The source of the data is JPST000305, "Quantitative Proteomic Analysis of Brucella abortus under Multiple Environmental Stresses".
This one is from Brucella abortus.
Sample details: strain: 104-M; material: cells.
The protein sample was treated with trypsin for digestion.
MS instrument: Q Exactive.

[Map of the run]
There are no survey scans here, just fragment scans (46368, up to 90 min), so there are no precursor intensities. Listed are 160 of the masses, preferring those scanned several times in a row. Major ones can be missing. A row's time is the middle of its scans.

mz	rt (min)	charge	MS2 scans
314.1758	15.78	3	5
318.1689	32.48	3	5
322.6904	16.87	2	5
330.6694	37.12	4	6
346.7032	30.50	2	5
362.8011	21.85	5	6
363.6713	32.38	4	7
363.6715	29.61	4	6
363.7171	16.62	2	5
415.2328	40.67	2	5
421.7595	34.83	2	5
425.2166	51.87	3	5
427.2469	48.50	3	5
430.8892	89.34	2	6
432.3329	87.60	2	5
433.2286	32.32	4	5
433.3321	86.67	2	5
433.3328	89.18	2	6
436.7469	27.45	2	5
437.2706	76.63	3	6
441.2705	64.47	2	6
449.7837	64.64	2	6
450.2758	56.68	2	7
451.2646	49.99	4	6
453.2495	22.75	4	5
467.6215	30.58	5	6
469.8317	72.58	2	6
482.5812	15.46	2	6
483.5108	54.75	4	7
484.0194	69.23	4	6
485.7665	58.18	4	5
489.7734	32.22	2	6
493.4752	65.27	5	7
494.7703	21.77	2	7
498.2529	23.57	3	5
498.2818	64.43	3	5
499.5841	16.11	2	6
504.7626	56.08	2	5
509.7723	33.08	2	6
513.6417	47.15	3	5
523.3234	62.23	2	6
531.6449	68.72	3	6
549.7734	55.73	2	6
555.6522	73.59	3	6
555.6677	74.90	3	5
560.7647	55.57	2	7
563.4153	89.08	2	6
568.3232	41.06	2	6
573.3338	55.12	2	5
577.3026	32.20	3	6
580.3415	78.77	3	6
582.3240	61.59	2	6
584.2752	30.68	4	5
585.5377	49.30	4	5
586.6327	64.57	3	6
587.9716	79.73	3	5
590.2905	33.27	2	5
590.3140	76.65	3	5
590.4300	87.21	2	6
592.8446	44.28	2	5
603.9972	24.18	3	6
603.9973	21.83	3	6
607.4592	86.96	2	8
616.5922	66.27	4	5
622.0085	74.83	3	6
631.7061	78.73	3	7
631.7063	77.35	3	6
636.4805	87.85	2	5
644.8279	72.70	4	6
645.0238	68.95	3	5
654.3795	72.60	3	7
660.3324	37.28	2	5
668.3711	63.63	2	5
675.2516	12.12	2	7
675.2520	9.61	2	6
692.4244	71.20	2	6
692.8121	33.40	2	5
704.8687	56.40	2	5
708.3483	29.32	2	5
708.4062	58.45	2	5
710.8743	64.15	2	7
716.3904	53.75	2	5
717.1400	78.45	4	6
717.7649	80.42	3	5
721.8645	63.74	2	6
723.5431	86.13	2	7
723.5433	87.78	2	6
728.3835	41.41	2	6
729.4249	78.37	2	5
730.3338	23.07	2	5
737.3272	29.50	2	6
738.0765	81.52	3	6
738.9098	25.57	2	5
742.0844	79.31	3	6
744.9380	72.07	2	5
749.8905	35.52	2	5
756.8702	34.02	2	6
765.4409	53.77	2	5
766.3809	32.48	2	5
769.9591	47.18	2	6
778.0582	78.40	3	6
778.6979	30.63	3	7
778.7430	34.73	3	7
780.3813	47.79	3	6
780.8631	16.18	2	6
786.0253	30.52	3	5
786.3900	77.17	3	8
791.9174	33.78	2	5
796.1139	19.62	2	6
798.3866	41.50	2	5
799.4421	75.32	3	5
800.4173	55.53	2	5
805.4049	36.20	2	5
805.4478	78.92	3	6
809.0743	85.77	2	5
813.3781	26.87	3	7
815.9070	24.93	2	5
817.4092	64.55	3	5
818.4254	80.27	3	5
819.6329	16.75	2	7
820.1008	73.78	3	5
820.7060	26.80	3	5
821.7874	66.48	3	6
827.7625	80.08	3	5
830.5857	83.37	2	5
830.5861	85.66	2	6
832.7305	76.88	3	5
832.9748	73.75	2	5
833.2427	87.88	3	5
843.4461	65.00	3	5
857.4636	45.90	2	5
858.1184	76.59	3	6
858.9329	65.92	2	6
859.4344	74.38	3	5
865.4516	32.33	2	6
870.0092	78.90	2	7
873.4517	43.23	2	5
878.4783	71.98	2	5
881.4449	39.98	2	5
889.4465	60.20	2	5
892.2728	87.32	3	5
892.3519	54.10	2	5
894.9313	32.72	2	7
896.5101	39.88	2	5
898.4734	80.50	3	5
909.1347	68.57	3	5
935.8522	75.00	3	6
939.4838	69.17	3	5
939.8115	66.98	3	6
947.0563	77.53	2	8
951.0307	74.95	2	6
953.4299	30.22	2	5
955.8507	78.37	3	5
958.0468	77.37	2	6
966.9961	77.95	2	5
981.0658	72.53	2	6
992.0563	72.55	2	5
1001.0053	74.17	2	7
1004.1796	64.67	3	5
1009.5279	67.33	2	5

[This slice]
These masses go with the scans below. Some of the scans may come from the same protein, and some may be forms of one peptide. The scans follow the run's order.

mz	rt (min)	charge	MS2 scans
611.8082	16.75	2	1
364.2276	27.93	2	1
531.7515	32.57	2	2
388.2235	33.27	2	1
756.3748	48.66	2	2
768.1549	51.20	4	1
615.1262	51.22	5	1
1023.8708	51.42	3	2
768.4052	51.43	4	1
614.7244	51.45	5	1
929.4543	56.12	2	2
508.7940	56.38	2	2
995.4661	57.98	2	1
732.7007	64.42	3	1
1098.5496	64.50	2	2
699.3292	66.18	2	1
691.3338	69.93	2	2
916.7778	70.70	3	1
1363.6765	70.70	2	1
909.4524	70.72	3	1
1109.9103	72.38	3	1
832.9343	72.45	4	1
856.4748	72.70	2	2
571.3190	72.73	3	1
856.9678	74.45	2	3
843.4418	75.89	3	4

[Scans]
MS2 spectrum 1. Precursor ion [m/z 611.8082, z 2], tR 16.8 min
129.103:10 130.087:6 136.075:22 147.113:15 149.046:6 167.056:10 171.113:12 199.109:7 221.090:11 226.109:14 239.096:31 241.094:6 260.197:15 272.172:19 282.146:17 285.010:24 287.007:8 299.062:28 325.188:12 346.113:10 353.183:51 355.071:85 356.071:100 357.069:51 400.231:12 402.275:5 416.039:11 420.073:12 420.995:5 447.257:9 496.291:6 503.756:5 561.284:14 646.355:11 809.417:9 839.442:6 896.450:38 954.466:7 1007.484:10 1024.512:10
Explained peaks: 129.103 is y1-H2O; 130.087 is y1-NH3; 136.075 is Y immonium; 147.113 is y1; 171.113 is a2; 199.109 is b2; 447.257 is y4; 503.756 is y9-H2O++; 561.284 is y10++; 646.355 is y6; 809.417 is y7; 896.450 is y8; 1007.484 is y9-NH3; 1024.512 is y9
Potential peptides: {"TPQSYAQTAQK": "99%"}

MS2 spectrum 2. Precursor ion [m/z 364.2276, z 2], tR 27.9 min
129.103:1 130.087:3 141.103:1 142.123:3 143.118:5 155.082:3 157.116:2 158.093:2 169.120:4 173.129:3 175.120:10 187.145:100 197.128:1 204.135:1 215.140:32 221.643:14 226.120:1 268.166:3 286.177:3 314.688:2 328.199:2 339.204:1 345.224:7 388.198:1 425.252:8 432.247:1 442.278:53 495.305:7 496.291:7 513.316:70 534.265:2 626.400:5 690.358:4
Explained peaks: 155.082 is int(PG); 158.093 is y1-NH3; 175.120 is y1; 187.145 is a2; 197.128 is b2-H2O; 215.140 is b2; 221.643 is y4++; 226.120 is int(APG); 268.166 is b3-H2O; 286.177 is b3; 328.199 is y3-NH3; 339.204 is int(LAPG); 345.224 is y3; 425.252 is y4-NH3; 442.278 is y4; 496.291 is y5-NH3; 513.316 is y5; 626.400 is y6
Potential peptides: {"TLAPGLR": "99%"}

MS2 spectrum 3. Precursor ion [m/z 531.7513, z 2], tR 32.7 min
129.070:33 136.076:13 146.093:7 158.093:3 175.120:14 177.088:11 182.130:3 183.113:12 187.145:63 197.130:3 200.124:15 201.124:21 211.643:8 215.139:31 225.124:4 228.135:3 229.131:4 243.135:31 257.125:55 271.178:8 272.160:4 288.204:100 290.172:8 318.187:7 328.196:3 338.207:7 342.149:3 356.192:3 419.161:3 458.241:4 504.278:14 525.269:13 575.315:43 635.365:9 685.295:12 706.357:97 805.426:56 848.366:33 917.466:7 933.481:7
Explained peaks: 136.076 is Y immonium; 187.145 is a2; 197.130 is b2-H2O; 215.139 is b2; 525.269 is y5; 685.295 is y6; 848.366 is y7
Potential peptides: {"TIYC(+57.02)GSFSK": "90%"}
Likely also present: GAQVMATDLR (2+), giving 175.120 is y1; 257.125 is b3; 288.204 is y2; 356.192 is b4; 504.278 is y4; 575.315 is y5; 706.357 is y6; 805.426 is y7; 933.481 is y8

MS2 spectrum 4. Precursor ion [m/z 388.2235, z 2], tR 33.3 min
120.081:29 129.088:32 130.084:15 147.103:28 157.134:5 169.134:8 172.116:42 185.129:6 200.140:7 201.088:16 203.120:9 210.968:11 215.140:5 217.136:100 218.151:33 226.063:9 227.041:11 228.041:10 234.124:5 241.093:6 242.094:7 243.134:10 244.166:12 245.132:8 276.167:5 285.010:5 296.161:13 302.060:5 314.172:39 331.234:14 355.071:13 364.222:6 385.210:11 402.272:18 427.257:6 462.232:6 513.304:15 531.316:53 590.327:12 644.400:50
Explained peaks: 130.084 is y1-NH3; 157.134 is int(AL-CO); 185.129 is int(AL); 200.140 is y2-H2O; 201.088 is int(EA); 215.140 is int(LE-CO); 217.136 is a2; 218.151 is y2; 243.134 is int(LE); 245.132 is b2; 296.161 is int(LEA-H2O); 314.172 is int(LEA); 331.234 is y3; 385.210 is int(EALA); 402.272 is y4; 427.257 is int(LEAL); 513.304 is y5-H2O; 531.316 is y5; 644.400 is y6
Potential peptides: {"MLEALAK": "99%"}

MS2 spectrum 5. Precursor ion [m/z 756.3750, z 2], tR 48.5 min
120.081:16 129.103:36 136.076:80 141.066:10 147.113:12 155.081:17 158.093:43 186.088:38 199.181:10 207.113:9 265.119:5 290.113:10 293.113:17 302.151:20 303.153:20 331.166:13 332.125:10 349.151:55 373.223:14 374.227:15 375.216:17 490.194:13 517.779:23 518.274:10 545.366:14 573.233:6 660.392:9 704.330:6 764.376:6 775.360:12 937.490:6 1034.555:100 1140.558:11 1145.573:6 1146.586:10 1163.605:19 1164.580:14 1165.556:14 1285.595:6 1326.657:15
Explained peaks: 129.103 is y1-H2O; 136.076 is Y immonium; 147.113 is y1; 158.093 is a2; 186.088 is b2; 265.119 is int(YE-CO); 293.113 is int(YE); 332.125 is b3-NH3; 349.151 is b3; 490.194 is int(PNYD); 517.779 is y9++; 545.366 is y5; 660.392 is y6; 704.330 is int(PNYDTL); 937.490 is y8; 1034.555 is y9; 1145.573 is y10-H2O; 1163.605 is y10; 1326.657 is y11
Potential peptides: {"NAYEPNYDTLALK": "99%"}

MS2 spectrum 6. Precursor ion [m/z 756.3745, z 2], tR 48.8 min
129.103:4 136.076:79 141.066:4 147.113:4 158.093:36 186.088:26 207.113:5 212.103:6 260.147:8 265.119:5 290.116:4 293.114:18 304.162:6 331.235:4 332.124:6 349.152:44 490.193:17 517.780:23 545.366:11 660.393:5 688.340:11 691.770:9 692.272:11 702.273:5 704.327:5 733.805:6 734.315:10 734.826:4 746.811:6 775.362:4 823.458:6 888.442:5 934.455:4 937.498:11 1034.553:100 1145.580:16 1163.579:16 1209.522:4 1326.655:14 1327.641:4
The same precursor as scan 5 and at about the same time. Shared peaks include scan 5's b3, y1, y5, y6, y8, y9, y9++ and y11.
Explained peaks: 129.103 is y1-H2O; 136.076 is Y immonium; 147.113 is y1; 158.093 is a2; 186.088 is b2; 212.103 is int(PN); 265.119 is int(YE-CO); 293.114 is int(YE); 331.235 is y3; 332.124 is b3-NH3; 349.152 is b3; 490.193 is int(PNYD); 517.780 is y9++; 545.366 is y5; 660.393 is y6; 704.327 is int(PNYDTL); 823.458 is y7; 937.498 is y8; 1034.553 is y9; 1145.580 is y10-H2O; 1326.655 is y11
Potential peptides: {"NAYEPNYDTLALK": "99%"}

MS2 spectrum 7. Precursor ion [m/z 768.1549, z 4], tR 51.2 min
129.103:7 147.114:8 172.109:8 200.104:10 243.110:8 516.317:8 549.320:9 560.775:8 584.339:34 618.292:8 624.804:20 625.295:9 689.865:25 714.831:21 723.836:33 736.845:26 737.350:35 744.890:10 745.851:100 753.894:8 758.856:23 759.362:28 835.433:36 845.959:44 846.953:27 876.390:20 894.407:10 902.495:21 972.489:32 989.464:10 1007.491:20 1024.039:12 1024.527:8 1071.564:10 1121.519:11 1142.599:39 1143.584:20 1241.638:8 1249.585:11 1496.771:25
Explained peaks: 129.103 is y1-H2O; 147.114 is y1; 172.109 is a2; 200.104 is b2; 243.110 is int(NQ); 516.317 is y5; 560.775 is b11-H2O++; 618.292 is b6-H2O; 624.804 is b12-H2O++; 625.295 is b12-NH3++; 689.865 is y13++; 744.890 is y14-H2O++; 753.894 is y14++; 835.433 is y8; 845.959 is y16++; 894.407 is b9-NH3; 902.495 is y17++; 972.489 is y9; 1007.491 is b10-NH3; 1071.564 is y10; 1121.519 is b11-NH3; 1142.599 is y11; 1249.585 is b12-NH3
Potential peptides: {"QAADLHSSTINQIAIQHVAVHGFDAQVAK": "90%"}

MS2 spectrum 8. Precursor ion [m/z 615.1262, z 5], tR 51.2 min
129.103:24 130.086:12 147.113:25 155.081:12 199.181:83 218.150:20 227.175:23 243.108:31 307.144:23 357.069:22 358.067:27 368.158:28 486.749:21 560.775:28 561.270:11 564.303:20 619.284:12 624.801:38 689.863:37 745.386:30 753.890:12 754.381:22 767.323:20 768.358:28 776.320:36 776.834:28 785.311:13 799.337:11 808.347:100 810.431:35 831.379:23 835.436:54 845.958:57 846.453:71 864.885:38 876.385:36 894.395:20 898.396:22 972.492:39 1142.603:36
Explained peaks: 129.103 is y1-H2O; 130.086 is y1-NH3; 147.113 is y1; 218.150 is y2; 243.108 is int(NQ); 368.158 is b4-H2O; 486.749 is y9++; 560.775 is b11-H2O++; 561.270 is b11-NH3++; 564.303 is y16+++; 619.284 is b6-NH3; 624.801 is b12-H2O++; 689.863 is y13++; 745.386 is y14-NH3++; 753.890 is y14++; 810.431 is y15++; 835.436 is y8; 845.958 is y16++; 846.453 is b16++; 894.395 is b9-NH3; 972.492 is y9; 1142.603 is y11
Potential peptides: {"QAADLHSSTINQIAIQHVAVHGFDAQVAK isolated at M+2": "90%"}

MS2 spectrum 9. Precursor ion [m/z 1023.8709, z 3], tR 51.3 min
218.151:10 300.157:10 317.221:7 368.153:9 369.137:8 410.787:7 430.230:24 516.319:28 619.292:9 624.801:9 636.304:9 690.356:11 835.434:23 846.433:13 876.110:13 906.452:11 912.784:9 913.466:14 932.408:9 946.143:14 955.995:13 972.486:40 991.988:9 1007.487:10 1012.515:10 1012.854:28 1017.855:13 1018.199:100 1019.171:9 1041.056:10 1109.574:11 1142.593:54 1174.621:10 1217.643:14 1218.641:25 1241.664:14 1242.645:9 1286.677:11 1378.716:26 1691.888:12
The same neutral mass as scan 7, in a different charge state and at about the same time. Shared peaks include that scan's y5, y8, y9 and y11.
Explained peaks: 218.151 is y2; 300.157 is int(ADL); 317.221 is y3; 368.153 is b4-H2O; 369.137 is b4-NH3; 516.319 is y5; 619.292 is b6-NH3; 624.801 is b12-H2O++; 636.304 is b6; 690.356 is b13++; 835.434 is y8; 846.433 is b16++; 906.452 is b17-NH3++; 955.995 is b18-NH3++; 972.486 is y9; 1007.487 is b10-NH3; 1017.855 is precursor-H2O+++; 1018.199 is precursor-NH3+++; 1041.056 is b20-NH3++; 1109.574 is b21-NH3++; 1142.593 is y11; 1217.643 is y23++; 1241.664 is y12; 1378.716 is y13; 1691.888 is b16
Potential peptides: {"QAADLHSSTINQIAIQHVAVHGFDAQVAK": "90%"}

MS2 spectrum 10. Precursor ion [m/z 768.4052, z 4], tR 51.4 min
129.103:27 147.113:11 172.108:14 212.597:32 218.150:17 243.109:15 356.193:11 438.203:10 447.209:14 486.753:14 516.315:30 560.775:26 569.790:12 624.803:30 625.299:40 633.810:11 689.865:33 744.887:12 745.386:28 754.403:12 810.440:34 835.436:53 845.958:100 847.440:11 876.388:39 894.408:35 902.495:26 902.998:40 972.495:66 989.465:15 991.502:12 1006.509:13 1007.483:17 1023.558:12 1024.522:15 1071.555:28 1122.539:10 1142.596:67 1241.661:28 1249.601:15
Explained peaks: 129.103 is y1-H2O; 147.113 is y1; 172.108 is a2; 218.150 is y2; 243.109 is int(NQ); 356.193 is int(INQ); 447.209 is b9-H2O++; 486.753 is y9++; 516.315 is y5; 560.775 is b11-H2O++; 624.803 is b12-H2O++; 625.299 is b12-NH3++; 633.810 is b12++; 689.865 is y13++; 744.887 is y14-H2O++; 745.386 is y14-NH3++; 810.440 is y15++; 835.436 is y8; 845.958 is y16++; 894.408 is b9-NH3; 902.495 is y17++; 902.998 is y17++ isotope; 972.495 is y9; 991.502 is b19-NH3++; 1006.509 is b10-H2O; 1007.483 is b10-NH3; 1023.558 is y19++; 1024.522 is b10; 1071.555 is y10; 1142.596 is y11; 1241.661 is y12; 1249.601 is b12-NH3
Potential peptides: {"QAADLHSSTINQIAIQHVAVHGFDAQVAK isolated at M+1": "90%"}

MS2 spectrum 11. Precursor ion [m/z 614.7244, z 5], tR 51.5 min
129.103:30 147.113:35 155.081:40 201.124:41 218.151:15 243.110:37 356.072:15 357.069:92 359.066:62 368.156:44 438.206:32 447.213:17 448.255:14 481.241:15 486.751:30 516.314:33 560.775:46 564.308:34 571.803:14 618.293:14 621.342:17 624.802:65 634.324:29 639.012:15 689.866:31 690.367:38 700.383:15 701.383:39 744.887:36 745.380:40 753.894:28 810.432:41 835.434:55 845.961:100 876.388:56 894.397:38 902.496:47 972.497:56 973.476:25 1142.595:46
Same neutral mass as scan 7, in a different charge state and at about the same time. Shared peaks include scan 7's y5, y8, y9, y11, y13++, y14++, y16++ and y17++.
Explained peaks: 129.103 is y1-H2O; 147.113 is y1; 201.124 is y2-NH3; 218.151 is y2; 243.110 is int(NQ); 368.156 is b4-H2O; 447.213 is b9-H2O++; 481.241 is b5-H2O; 486.751 is y9++; 516.314 is y5; 560.775 is b11-H2O++; 564.308 is y16+++; 571.803 is y11++; 618.293 is b6-H2O; 621.342 is y12++; 624.802 is b12-H2O++; 689.866 is y13++; 690.367 is y13++ isotope; 744.887 is y14-H2O++; 745.380 is y14-NH3++; 753.894 is y14++; 810.432 is y15++; 835.434 is y8; 845.961 is y16++; 894.397 is b9-NH3; 902.496 is y17++; 972.497 is y9; 1142.595 is y11
Potential peptides: {"QAADLHSSTINQIAIQHVAVHGFDAQVAK": "90%"}

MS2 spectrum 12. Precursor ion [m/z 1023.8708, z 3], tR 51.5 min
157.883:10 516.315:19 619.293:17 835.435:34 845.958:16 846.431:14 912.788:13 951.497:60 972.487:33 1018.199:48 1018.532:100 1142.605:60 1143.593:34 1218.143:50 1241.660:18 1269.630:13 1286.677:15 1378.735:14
Same neutral mass as scan 7, in a different charge state and at about the same time. Recurring here: that scan's y5, y8, y9, y11 and y16++.
Explained peaks: 516.315 is y5; 619.293 is b6-NH3; 835.435 is y8; 845.958 is y16++; 846.431 is b16++; 972.487 is y9; 1018.199 is precursor-NH3+++; 1018.532 is precursor-NH3+++ isotope; 1142.605 is y11; 1241.660 is y12; 1378.735 is y13
Potential peptides: {"QAADLHSSTINQIAIQHVAVHGFDAQVAK": "90%"}

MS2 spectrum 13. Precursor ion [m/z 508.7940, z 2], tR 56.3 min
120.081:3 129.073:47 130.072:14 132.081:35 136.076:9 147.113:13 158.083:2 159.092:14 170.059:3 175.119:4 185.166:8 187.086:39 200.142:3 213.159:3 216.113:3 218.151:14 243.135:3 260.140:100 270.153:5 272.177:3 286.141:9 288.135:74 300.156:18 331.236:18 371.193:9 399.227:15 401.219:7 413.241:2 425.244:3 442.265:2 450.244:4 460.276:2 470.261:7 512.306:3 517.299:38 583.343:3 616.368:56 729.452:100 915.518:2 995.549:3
Explained peaks: 147.113 is y1; 159.092 is W immonium; 185.166 is int(LV-CO); 200.142 is y2-H2O; 213.159 is int(LV); 218.151 is y2; 243.135 is int(EL); 260.140 is a2; 286.141 is int(VGE); 288.135 is b2; 300.156 is int(GEL); 331.236 is y3; 371.193 is int(GELA); 399.227 is int(LVGE); 401.219 is b3; 442.265 is y4-H2O; 460.276 is y4; 517.299 is y5; 616.368 is y6; 729.452 is y7
Potential peptides: {"TWLVGELAK": "99%"}

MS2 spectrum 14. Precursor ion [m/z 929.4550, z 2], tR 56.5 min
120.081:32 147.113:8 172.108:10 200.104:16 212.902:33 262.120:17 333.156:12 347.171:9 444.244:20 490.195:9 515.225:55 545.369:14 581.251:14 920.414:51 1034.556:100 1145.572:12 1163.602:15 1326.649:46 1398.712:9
Against scan 5, the neutral mass is about 346.16 Da heavier. The peaks in common include that scan's y1, y5, y9, y10 and y11.
Explained peaks: 120.081 is F immonium; 147.113 is y1; 172.108 is a2; 200.104 is b2; 262.120 is int(FN); 333.156 is int(AFN); 347.171 is b3; 490.195 is int(PNYD); 515.225 is b5-NH3; 545.369 is y5; 1034.556 is y9; 1145.572 is y10-H2O; 1163.602 is y10; 1326.649 is y11
Potential peptides: {"QAFNAYEPNYDTLALK": "90%"}

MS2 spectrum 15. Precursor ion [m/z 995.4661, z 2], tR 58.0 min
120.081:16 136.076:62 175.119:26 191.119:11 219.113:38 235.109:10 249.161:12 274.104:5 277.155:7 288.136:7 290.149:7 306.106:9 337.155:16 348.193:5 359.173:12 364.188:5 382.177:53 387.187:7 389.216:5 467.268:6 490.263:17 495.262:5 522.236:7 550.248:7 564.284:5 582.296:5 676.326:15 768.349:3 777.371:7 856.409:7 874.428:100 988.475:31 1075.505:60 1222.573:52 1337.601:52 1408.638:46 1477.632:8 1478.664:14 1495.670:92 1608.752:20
Explained peaks: 120.081 is F immonium; 136.076 is Y immonium; 175.119 is y1; 191.119 is a2; 219.113 is b2; 235.109 is int(AY); 249.161 is int(YL-CO); 274.104 is int(SAD); 277.155 is int(YL); 290.149 is y2; 348.193 is int(AYL); 364.188 is int(YLS); 382.177 is b3; 387.187 is int(LSAD); 389.216 is y3; 467.268 is a4; 490.263 is y4; 495.262 is b4; 564.284 is b5-H2O; 582.296 is b5; 676.326 is y6; 777.371 is y7; 874.428 is y8; 988.475 is y9; 1075.505 is y10; 1222.573 is y11; 1337.601 is y12; 1408.638 is y13; 1495.670 is y14; 1608.752 is y15
Potential peptides: {"FAYLSADFSNPTGETVDR": "99%"}

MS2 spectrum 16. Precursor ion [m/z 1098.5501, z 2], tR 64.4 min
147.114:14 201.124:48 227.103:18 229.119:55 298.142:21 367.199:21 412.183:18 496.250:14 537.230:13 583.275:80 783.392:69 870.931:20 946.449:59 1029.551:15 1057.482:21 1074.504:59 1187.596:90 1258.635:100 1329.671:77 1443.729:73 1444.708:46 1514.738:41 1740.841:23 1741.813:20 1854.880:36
Explained peaks: 147.114 is y1; 201.124 is a2; 227.103 is int(PE); 229.119 is b2; 298.142 is int(PEA); 367.199 is y3; 412.183 is int(PEAN); 496.250 is y4; 583.275 is y5; 783.392 is y7; 870.931 is y16++; 946.449 is y8; 1057.482 is y9-NH3; 1074.504 is y9; 1187.596 is y10; 1258.635 is y11; 1329.671 is y12; 1443.729 is y13; 1514.738 is y14; 1740.841 is y16; 1854.880 is y18
Potential peptides: {"DILGGPEANAALQYSISEGYK": "99%"}

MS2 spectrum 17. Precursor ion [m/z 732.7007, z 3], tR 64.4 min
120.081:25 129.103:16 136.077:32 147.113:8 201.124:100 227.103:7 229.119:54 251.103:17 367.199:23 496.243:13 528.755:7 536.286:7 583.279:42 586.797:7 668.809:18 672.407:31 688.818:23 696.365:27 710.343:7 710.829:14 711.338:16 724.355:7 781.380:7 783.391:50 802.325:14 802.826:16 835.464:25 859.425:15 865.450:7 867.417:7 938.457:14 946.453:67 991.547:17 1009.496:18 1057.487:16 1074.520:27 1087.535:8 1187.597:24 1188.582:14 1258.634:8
Same neutral mass as scan 16, at another charge and at about the same time. Recurring here: that scan's y3, y4, y5, y7, y8, y9, y10 and y11.
Explained peaks: 129.103 is y1-H2O; 136.077 is Y immonium; 147.113 is y1; 201.124 is a2; 227.103 is int(PE); 229.119 is b2; 251.103 is int(YS); 367.199 is y3; 496.243 is y4; 528.755 is y9-H2O++; 583.279 is y5; 696.365 is y6; 783.391 is y7; 867.417 is b9; 938.457 is b10; 946.453 is y8; 1009.496 is b11; 1057.487 is y9-NH3; 1074.520 is y9; 1187.597 is y10; 1258.634 is y11
Potential peptides: {"DILGGPEANAALQYSISEGYK": "99%"}

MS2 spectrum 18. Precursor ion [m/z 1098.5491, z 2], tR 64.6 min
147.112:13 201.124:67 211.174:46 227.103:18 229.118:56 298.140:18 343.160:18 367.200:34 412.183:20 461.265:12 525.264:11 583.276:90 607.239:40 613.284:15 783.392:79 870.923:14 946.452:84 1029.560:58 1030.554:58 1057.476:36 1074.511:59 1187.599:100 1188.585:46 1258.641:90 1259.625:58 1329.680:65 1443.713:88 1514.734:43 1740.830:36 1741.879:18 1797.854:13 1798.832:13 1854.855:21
The same precursor as scan 16 and at about the same time. The peaks in common include that scan's y10, y11, y12, y13, y14, y16, y16++ and y18.
Explained peaks: 147.112 is y1; 201.124 is a2; 227.103 is int(PE); 229.118 is b2; 298.140 is int(PEA); 367.200 is y3; 412.183 is int(PEAN); 583.276 is y5; 783.392 is y7; 870.923 is y16++; 946.452 is y8; 1057.476 is y9-NH3; 1074.511 is y9; 1187.599 is y10; 1258.641 is y11; 1329.680 is y12; 1443.713 is y13; 1514.734 is y14; 1740.830 is y16; 1797.854 is y17; 1854.855 is y18
Potential peptides: {"DILGGPEANAALQYSISEGYK": "99%"}

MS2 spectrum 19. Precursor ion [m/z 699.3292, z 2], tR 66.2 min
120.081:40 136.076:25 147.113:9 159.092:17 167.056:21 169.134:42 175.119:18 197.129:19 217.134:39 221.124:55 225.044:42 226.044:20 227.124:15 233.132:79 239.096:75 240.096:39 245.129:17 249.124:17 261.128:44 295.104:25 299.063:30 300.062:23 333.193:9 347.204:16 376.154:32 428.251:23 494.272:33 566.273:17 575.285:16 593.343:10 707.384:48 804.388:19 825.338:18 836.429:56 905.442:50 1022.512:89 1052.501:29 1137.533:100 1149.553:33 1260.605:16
Explained peaks: 120.081 is F immonium; 159.092 is W immonium; 175.119 is y1; 197.129 is b2-CH4SO; 233.132 is a2; 261.128 is b2; 347.204 is y3; 376.154 is b3; 494.272 is y4; 593.343 is y5; 707.384 is y6; 836.429 is y7; 1022.512 is y8; 1137.533 is y9
Potential peptides: {"M(+15.99)LDWENVFATR": "99%"}

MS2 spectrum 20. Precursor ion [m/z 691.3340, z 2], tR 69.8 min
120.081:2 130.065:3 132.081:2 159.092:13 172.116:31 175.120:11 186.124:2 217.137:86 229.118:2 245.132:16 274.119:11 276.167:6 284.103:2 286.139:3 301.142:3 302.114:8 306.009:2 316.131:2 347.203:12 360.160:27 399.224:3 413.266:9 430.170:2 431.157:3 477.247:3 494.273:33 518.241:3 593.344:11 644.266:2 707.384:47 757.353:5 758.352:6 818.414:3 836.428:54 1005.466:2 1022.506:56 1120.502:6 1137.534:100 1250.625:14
Compared with scan 19, the neutral mass is about 15.99 Da lighter. Recurring here: that scan's y1, y3, y4, y5, y6, y7, y8 and y9. Moved by the same mass: that scan's b2 to 245.132, b3 to 360.160.
Explained peaks: 120.081 is F immonium; 159.092 is W immonium; 175.120 is y1; 217.137 is a2; 229.118 is int(LD); 245.132 is b2; 274.119 is int(DW-CO); 276.167 is y2; 302.114 is int(DW); 316.131 is int(WE); 347.203 is y3; 360.160 is b3; 430.170 is int(WEN); 431.157 is int(DWE); 477.247 is y4-NH3; 494.273 is y4; 593.344 is y5; 707.384 is y6; 818.414 is y7-H2O; 836.428 is y7; 1022.506 is y8; 1120.502 is y9-NH3; 1137.534 is y9; 1250.625 is y10
Potential peptides: {"MLDWENVFATR": "99%"}

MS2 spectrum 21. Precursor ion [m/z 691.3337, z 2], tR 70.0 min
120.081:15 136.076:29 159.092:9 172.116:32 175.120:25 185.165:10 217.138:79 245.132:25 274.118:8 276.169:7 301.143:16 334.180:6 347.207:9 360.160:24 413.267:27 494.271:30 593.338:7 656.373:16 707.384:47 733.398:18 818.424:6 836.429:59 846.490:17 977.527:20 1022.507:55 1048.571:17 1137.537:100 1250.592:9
Same precursor as scan 20 and at about the same time. Recurring here: scan 20's y2, y3, y4, y5, y6, y7, y8 and y9.
Explained peaks: 120.081 is F immonium; 159.092 is W immonium; 175.120 is y1; 217.138 is a2; 245.132 is b2; 276.169 is y2; 347.207 is y3; 360.160 is b3; 494.271 is y4; 593.338 is y5; 707.384 is y6; 818.424 is y7-H2O; 836.429 is y7; 1022.507 is y8; 1137.537 is y9
Potential peptides: {"MLDWENVFATR": "99%"}

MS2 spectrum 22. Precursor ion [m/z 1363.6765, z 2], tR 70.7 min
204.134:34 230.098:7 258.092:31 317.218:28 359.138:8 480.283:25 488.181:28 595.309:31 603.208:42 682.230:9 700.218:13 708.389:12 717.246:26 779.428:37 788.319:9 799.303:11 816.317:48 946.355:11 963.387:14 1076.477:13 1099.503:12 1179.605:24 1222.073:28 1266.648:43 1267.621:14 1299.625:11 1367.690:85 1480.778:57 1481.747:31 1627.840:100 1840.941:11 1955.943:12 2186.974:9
Explained peaks: 204.134 is y2; 230.098 is int(PC(+57.02)-CO); 258.092 is int(PC(+57.02)); 317.218 is y3; 359.138 is int(PC(+57.02)T); 480.283 is y4; 488.181 is int(PC(+57.02)TE); 595.309 is y5; 603.208 is int(PC(+57.02)TED); 708.389 is y6; 717.246 is int(PC(+57.02)TEDN); 779.428 is y7; 1099.503 is b10; 1179.605 is y11; 1222.073 is y22++; 1266.648 is y12; 1367.690 is y13; 1480.778 is y14; 1627.840 is y15; 1840.941 is y17; 1955.943 is y18
Potential peptides: {"IGIPC(+57.02)TEDNVFITSGSQQALDYLGK": "99%"}

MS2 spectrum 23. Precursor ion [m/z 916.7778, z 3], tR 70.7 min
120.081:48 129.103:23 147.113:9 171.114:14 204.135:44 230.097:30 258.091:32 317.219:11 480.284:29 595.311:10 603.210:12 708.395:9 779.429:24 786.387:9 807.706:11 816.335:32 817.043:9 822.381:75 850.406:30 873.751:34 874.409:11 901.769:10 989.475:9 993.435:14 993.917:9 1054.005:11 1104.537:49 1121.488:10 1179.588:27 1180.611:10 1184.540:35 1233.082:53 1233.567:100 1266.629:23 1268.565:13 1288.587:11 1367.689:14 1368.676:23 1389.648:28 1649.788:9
Against scan 22, the neutral mass is about 21.97 Da heavier. Shared peaks include scan 22's y3, y4, y5, y6, y7, y11, y12 and y13. Moved by the same mass, divided by the ion's charge: scan 22's b10 to 1121.488, y22++ to 1233.082.
Explained peaks: 120.081 is F immonium; 129.103 is y1-H2O; 147.113 is y1; 171.114 is b2; 204.135 is y2; 230.097 is int(PC(+57.02)-CO); 258.091 is int(PC(+57.02)); 317.219 is y3; 480.284 is y4; 595.311 is y5; 708.395 is y6; 779.429 is y7; 822.381 is y22+++; 989.475 is y18++; 1054.005 is y19++; 1104.537 is y20++; 1121.488 is b10; 1179.588 is y11; 1184.540 is y21++; 1233.082 is y22++; 1266.629 is y12; 1268.565 is b11; 1367.689 is y13
Potential peptides: {"IGIPC(+57.02)TEDNVFITSGSQQALDYLGK plus a sodium ion in place of a proton (+21.982 Da), site not determined": "90%"}

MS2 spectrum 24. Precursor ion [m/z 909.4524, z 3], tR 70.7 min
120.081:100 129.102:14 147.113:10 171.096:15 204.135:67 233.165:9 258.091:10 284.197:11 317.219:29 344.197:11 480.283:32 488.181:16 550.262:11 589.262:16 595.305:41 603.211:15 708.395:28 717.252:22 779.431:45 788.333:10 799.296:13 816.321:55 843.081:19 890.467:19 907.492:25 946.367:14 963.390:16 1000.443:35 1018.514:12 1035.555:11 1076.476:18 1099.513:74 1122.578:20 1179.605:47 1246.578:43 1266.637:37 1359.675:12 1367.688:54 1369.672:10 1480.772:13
Same neutral mass as scan 22, in a different charge state and at about the same time. Shared peaks include scan 22's y4, y5, y6, y7, y11, y12, y13 and y14.
Explained peaks: 120.081 is F immonium; 129.102 is y1-H2O; 147.113 is y1; 204.135 is y2; 258.091 is int(PC(+57.02)); 284.197 is b3; 317.219 is y3; 480.283 is y4; 488.181 is int(PC(+57.02)TE); 595.305 is y5; 603.211 is int(PC(+57.02)TED); 708.395 is y6; 717.252 is int(PC(+57.02)TEDN); 779.431 is y7; 890.467 is y8-NH3; 907.492 is y8; 1000.443 is b9; 1018.514 is y9-NH3; 1035.555 is y9; 1099.513 is b10; 1122.578 is y10; 1179.605 is y11; 1246.578 is b11; 1266.637 is y12; 1359.675 is b12; 1367.688 is y13; 1480.772 is y14
Potential peptides: {"IGIPC(+57.02)TEDNVFITSGSQQALDYLGK": "99%"}

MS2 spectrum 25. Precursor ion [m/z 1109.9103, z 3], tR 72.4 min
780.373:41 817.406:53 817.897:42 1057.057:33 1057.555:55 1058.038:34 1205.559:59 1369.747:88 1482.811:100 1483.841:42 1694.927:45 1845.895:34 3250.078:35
Explained peaks: 817.406 is y14++; 1205.559 is y10; 1369.747 is b13; 1482.811 is b14; 1694.927 is b16; 1845.895 is y16
Potential peptides: {"LLERPDIISFAGGIPDPALFPHDEFQAAYK": "60%"}

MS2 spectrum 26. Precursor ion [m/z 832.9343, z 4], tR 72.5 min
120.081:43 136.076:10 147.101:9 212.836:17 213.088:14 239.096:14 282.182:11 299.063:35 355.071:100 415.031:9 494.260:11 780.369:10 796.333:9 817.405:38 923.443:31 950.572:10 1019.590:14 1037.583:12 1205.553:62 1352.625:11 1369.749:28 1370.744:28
Explained peaks: 120.081 is F immonium; 136.076 is Y immonium; 213.088 is int(PD); 282.182 is int(PAL); 494.260 is int(PDPAL); 817.405 is y14++; 923.443 is y16++; 950.572 is b8; 1019.590 is b9-H2O; 1037.583 is b9; 1205.553 is y10; 1352.625 is y11; 1369.749 is b13; 1370.744 is b13 isotope
Potential peptides: {"LLERPDIISFAGGIPDPALFPHDEFQAAYK isolated at M+1": "60%"}

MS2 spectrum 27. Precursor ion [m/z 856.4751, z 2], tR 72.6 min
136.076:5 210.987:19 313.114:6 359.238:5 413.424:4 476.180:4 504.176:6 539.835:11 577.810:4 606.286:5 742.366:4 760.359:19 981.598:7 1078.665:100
Explained peaks: 136.076 is Y immonium; 359.238 is y3; 504.176 is b5-NH3; 539.835 is y10++; 981.598 is y9; 1078.665 is y10
Potential peptides: {"YNGDAIPPILALDIAR": "60%"}

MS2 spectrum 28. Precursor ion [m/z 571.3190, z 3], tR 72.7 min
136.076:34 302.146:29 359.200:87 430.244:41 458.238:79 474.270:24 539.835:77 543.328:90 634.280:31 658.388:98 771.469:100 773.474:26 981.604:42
Explained peaks: 136.076 is Y immonium; 474.270 is y4; 539.835 is y10++; 634.280 is b6; 658.388 is y6; 771.469 is y7; 981.604 is y9
Potential peptides: {"YNGDAIPPILALDIAR": "90%"}

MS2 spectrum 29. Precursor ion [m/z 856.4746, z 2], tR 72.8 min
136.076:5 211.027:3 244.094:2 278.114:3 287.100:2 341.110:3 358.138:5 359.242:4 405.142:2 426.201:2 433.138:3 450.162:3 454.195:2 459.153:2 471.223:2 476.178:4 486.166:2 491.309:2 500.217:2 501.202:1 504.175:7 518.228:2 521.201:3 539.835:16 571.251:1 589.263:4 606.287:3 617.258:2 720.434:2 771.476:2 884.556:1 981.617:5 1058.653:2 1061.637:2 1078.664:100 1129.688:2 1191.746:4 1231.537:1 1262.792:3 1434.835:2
Same neutral mass as scan 28, in a different charge state and at about the same time. Recurring here: scan 28's y7, y9 and y10++.
Explained peaks: 136.076 is Y immonium; 244.094 is int(GDA); 278.114 is b2; 287.100 is int(NGD); 358.138 is int(NGDA); 359.242 is y3; 433.138 is b4-NH3; 450.162 is b4; 491.309 is y9++; 504.175 is b5-NH3; 521.201 is b5; 539.835 is y10++; 617.258 is b6-NH3; 771.476 is y7; 884.556 is y8; 981.617 is y9; 1061.637 is y10-NH3; 1078.664 is y10; 1191.746 is y11; 1262.792 is y12; 1434.835 is y14
Potential peptides: {"YNGDAIPPILALDIAR": "99%"}

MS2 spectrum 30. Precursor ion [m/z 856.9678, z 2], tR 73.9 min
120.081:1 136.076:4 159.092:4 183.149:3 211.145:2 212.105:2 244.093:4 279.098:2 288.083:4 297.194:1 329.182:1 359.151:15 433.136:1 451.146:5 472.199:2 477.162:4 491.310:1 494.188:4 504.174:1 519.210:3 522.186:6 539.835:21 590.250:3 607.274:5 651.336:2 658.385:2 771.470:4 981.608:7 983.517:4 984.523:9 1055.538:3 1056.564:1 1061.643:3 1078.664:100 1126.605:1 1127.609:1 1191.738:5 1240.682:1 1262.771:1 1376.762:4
Compared with scan 28, the neutral mass is about 0.99 Da heavier. Shared peaks include scan 28's y6, y7, y9 and y10++.
Explained peaks: 136.076 is Y immonium; 183.149 is int(IP-CO); 211.145 is int(IP); 244.093 is int(GDA); 279.098 is b2; 288.083 is int(N(+0.98)GD); 433.136 is b4-H2O; 451.146 is b4; 491.310 is y9++; 494.188 is a5; 504.174 is b5-H2O; 522.186 is b5; 539.835 is y10++; 658.385 is y6; 771.470 is y7; 981.608 is y9; 1055.538 is b10; 1061.643 is y10-NH3; 1078.664 is y10; 1191.738 is y11; 1262.771 is y12
Potential peptides: {"YN(+0.98)GDAIPPILALDIAR": "90%"}

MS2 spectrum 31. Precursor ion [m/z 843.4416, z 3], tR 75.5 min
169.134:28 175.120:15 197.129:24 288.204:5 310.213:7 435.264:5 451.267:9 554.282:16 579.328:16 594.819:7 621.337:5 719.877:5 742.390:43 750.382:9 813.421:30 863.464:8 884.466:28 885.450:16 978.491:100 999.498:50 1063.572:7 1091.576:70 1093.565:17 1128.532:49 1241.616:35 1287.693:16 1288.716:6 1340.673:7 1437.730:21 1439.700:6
Explained peaks: 169.134 is int(PV-CO); 175.120 is y1; 197.129 is int(PV); 288.204 is y2; 310.213 is int(IPV); 451.267 is y3; 554.282 is int(PVIED); 579.328 is y4; 594.819 is b11++; 621.337 is b6; 742.390 is y5; 750.382 is b7; 813.421 is y6; 863.464 is b8; 884.466 is y7; 978.491 is b9; 999.498 is y8; 1091.576 is b10; 1128.532 is y9; 1241.616 is y10; 1287.693 is b12; 1340.673 is y11; 1437.730 is y12
Potential peptides: {"LLAHADELDIPVIEDAAYQYLR": "99%"}

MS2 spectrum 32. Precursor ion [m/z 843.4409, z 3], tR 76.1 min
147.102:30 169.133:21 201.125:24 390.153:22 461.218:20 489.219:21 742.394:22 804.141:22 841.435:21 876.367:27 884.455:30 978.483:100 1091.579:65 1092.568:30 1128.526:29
The same precursor as scan 31. Recurring here: that scan's b9, b10, y5, y7 and y9.
Explained peaks: 742.394 is y5; 884.455 is y7; 978.483 is b9; 1091.579 is b10; 1128.526 is y9
Potential peptides: {"LLAHADELDIPVIEDAAYQYLR": "60%"}

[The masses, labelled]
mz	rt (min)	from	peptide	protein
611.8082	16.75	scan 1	TPQSYAQTAQK	Aminotransferase, class I (Q57CC9)
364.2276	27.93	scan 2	TLAPGLR	Aminotransferase, class I (Q57CC9)
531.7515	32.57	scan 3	TIYC(+57.02)GSFSK	Aminotransferase, class I (Q57CC9)
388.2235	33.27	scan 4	MLEALAK	Aminotransferase, class I (Q57CC9)
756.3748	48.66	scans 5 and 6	NAYEPNYDTLALK	Aminotransferase, class I (Q57CC9)
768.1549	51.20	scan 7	QAADLHSSTINQIAIQHVAVHGFDAQVAK	Aminotransferase, class I (Q57CC9)
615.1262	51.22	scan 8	QAADLHSSTINQIAIQHVAVHGFDAQVAK isolated at M+2	Aminotransferase, class I (Q57CC9)
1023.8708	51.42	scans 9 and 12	QAADLHSSTINQIAIQHVAVHGFDAQVAK	Aminotransferase, class I (Q57CC9)
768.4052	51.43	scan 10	QAADLHSSTINQIAIQHVAVHGFDAQVAK isolated at M+1	Aminotransferase, class I (Q57CC9)
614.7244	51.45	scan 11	QAADLHSSTINQIAIQHVAVHGFDAQVAK	Aminotransferase, class I (Q57CC9)
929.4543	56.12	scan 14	QAFNAYEPNYDTLALK	Aminotransferase, class I (Q57CC9)
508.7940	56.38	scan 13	TWLVGELAK	Aminotransferase, class I (Q57CC9)
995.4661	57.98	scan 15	FAYLSADFSNPTGETVDR	Aminotransferase, class I (Q57CC9)
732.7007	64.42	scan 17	DILGGPEANAALQYSISEGYK	Aminotransferase, class I (Q57CC9)
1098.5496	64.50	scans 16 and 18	DILGGPEANAALQYSISEGYK	Aminotransferase, class I (Q57CC9)
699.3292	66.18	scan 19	M(+15.99)LDWENVFATR	Aminotransferase, class I (Q57CC9)
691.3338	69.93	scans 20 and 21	MLDWENVFATR	Aminotransferase, class I (Q57CC9)
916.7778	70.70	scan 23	IGIPC(+57.02)TEDNVFITSGSQQALDYLGK, carrying a sodium ion in place of a proton (+21.982 Da) at an undetermined site	Aminotransferase, class I (Q57CC9)
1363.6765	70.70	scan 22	IGIPC(+57.02)TEDNVFITSGSQQALDYLGK	Aminotransferase, class I (Q57CC9)
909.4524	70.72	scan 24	IGIPC(+57.02)TEDNVFITSGSQQALDYLGK	Aminotransferase, class I (Q57CC9)
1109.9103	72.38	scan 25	LLERPDIISFAGGIPDPALFPHDEFQAAYK (uncertain)	Aminotransferase, class I (Q57CC9), if the peptide is right
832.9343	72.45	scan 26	LLERPDIISFAGGIPDPALFPHDEFQAAYK isolated at M+1 (uncertain)	Aminotransferase, class I (Q57CC9), if the peptide is right
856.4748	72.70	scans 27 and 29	YNGDAIPPILALDIAR	Aminotransferase, class I (Q57CC9)
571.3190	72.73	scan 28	YNGDAIPPILALDIAR	Aminotransferase, class I (Q57CC9)
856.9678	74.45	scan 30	YN(+0.98)GDAIPPILALDIAR	Aminotransferase, class I (Q57CC9)
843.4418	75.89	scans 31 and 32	LLAHADELDIPVIEDAAYQYLR	Aminotransferase, class I (Q57CC9)

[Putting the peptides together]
- Scans 1, 2, 3, 4, 5, 6, 7, 8, 9, 10, 11, 12, 13, 14, 15, 16, 17, 18, 19, 20, 21, 22, 23, 24, 28, 29, 30 and 31: 14 peptides of Aminotransferase, class I (BruAb1_1374, Q57CC9). These scans cover residues 1-11, 56-76, 80-113, 134-149, 153-163, 170-187, 193-230, 240-255, 274-302 and 314-320 of its 410 residues. Scans 25, 26, 27 and 32 may belong here too.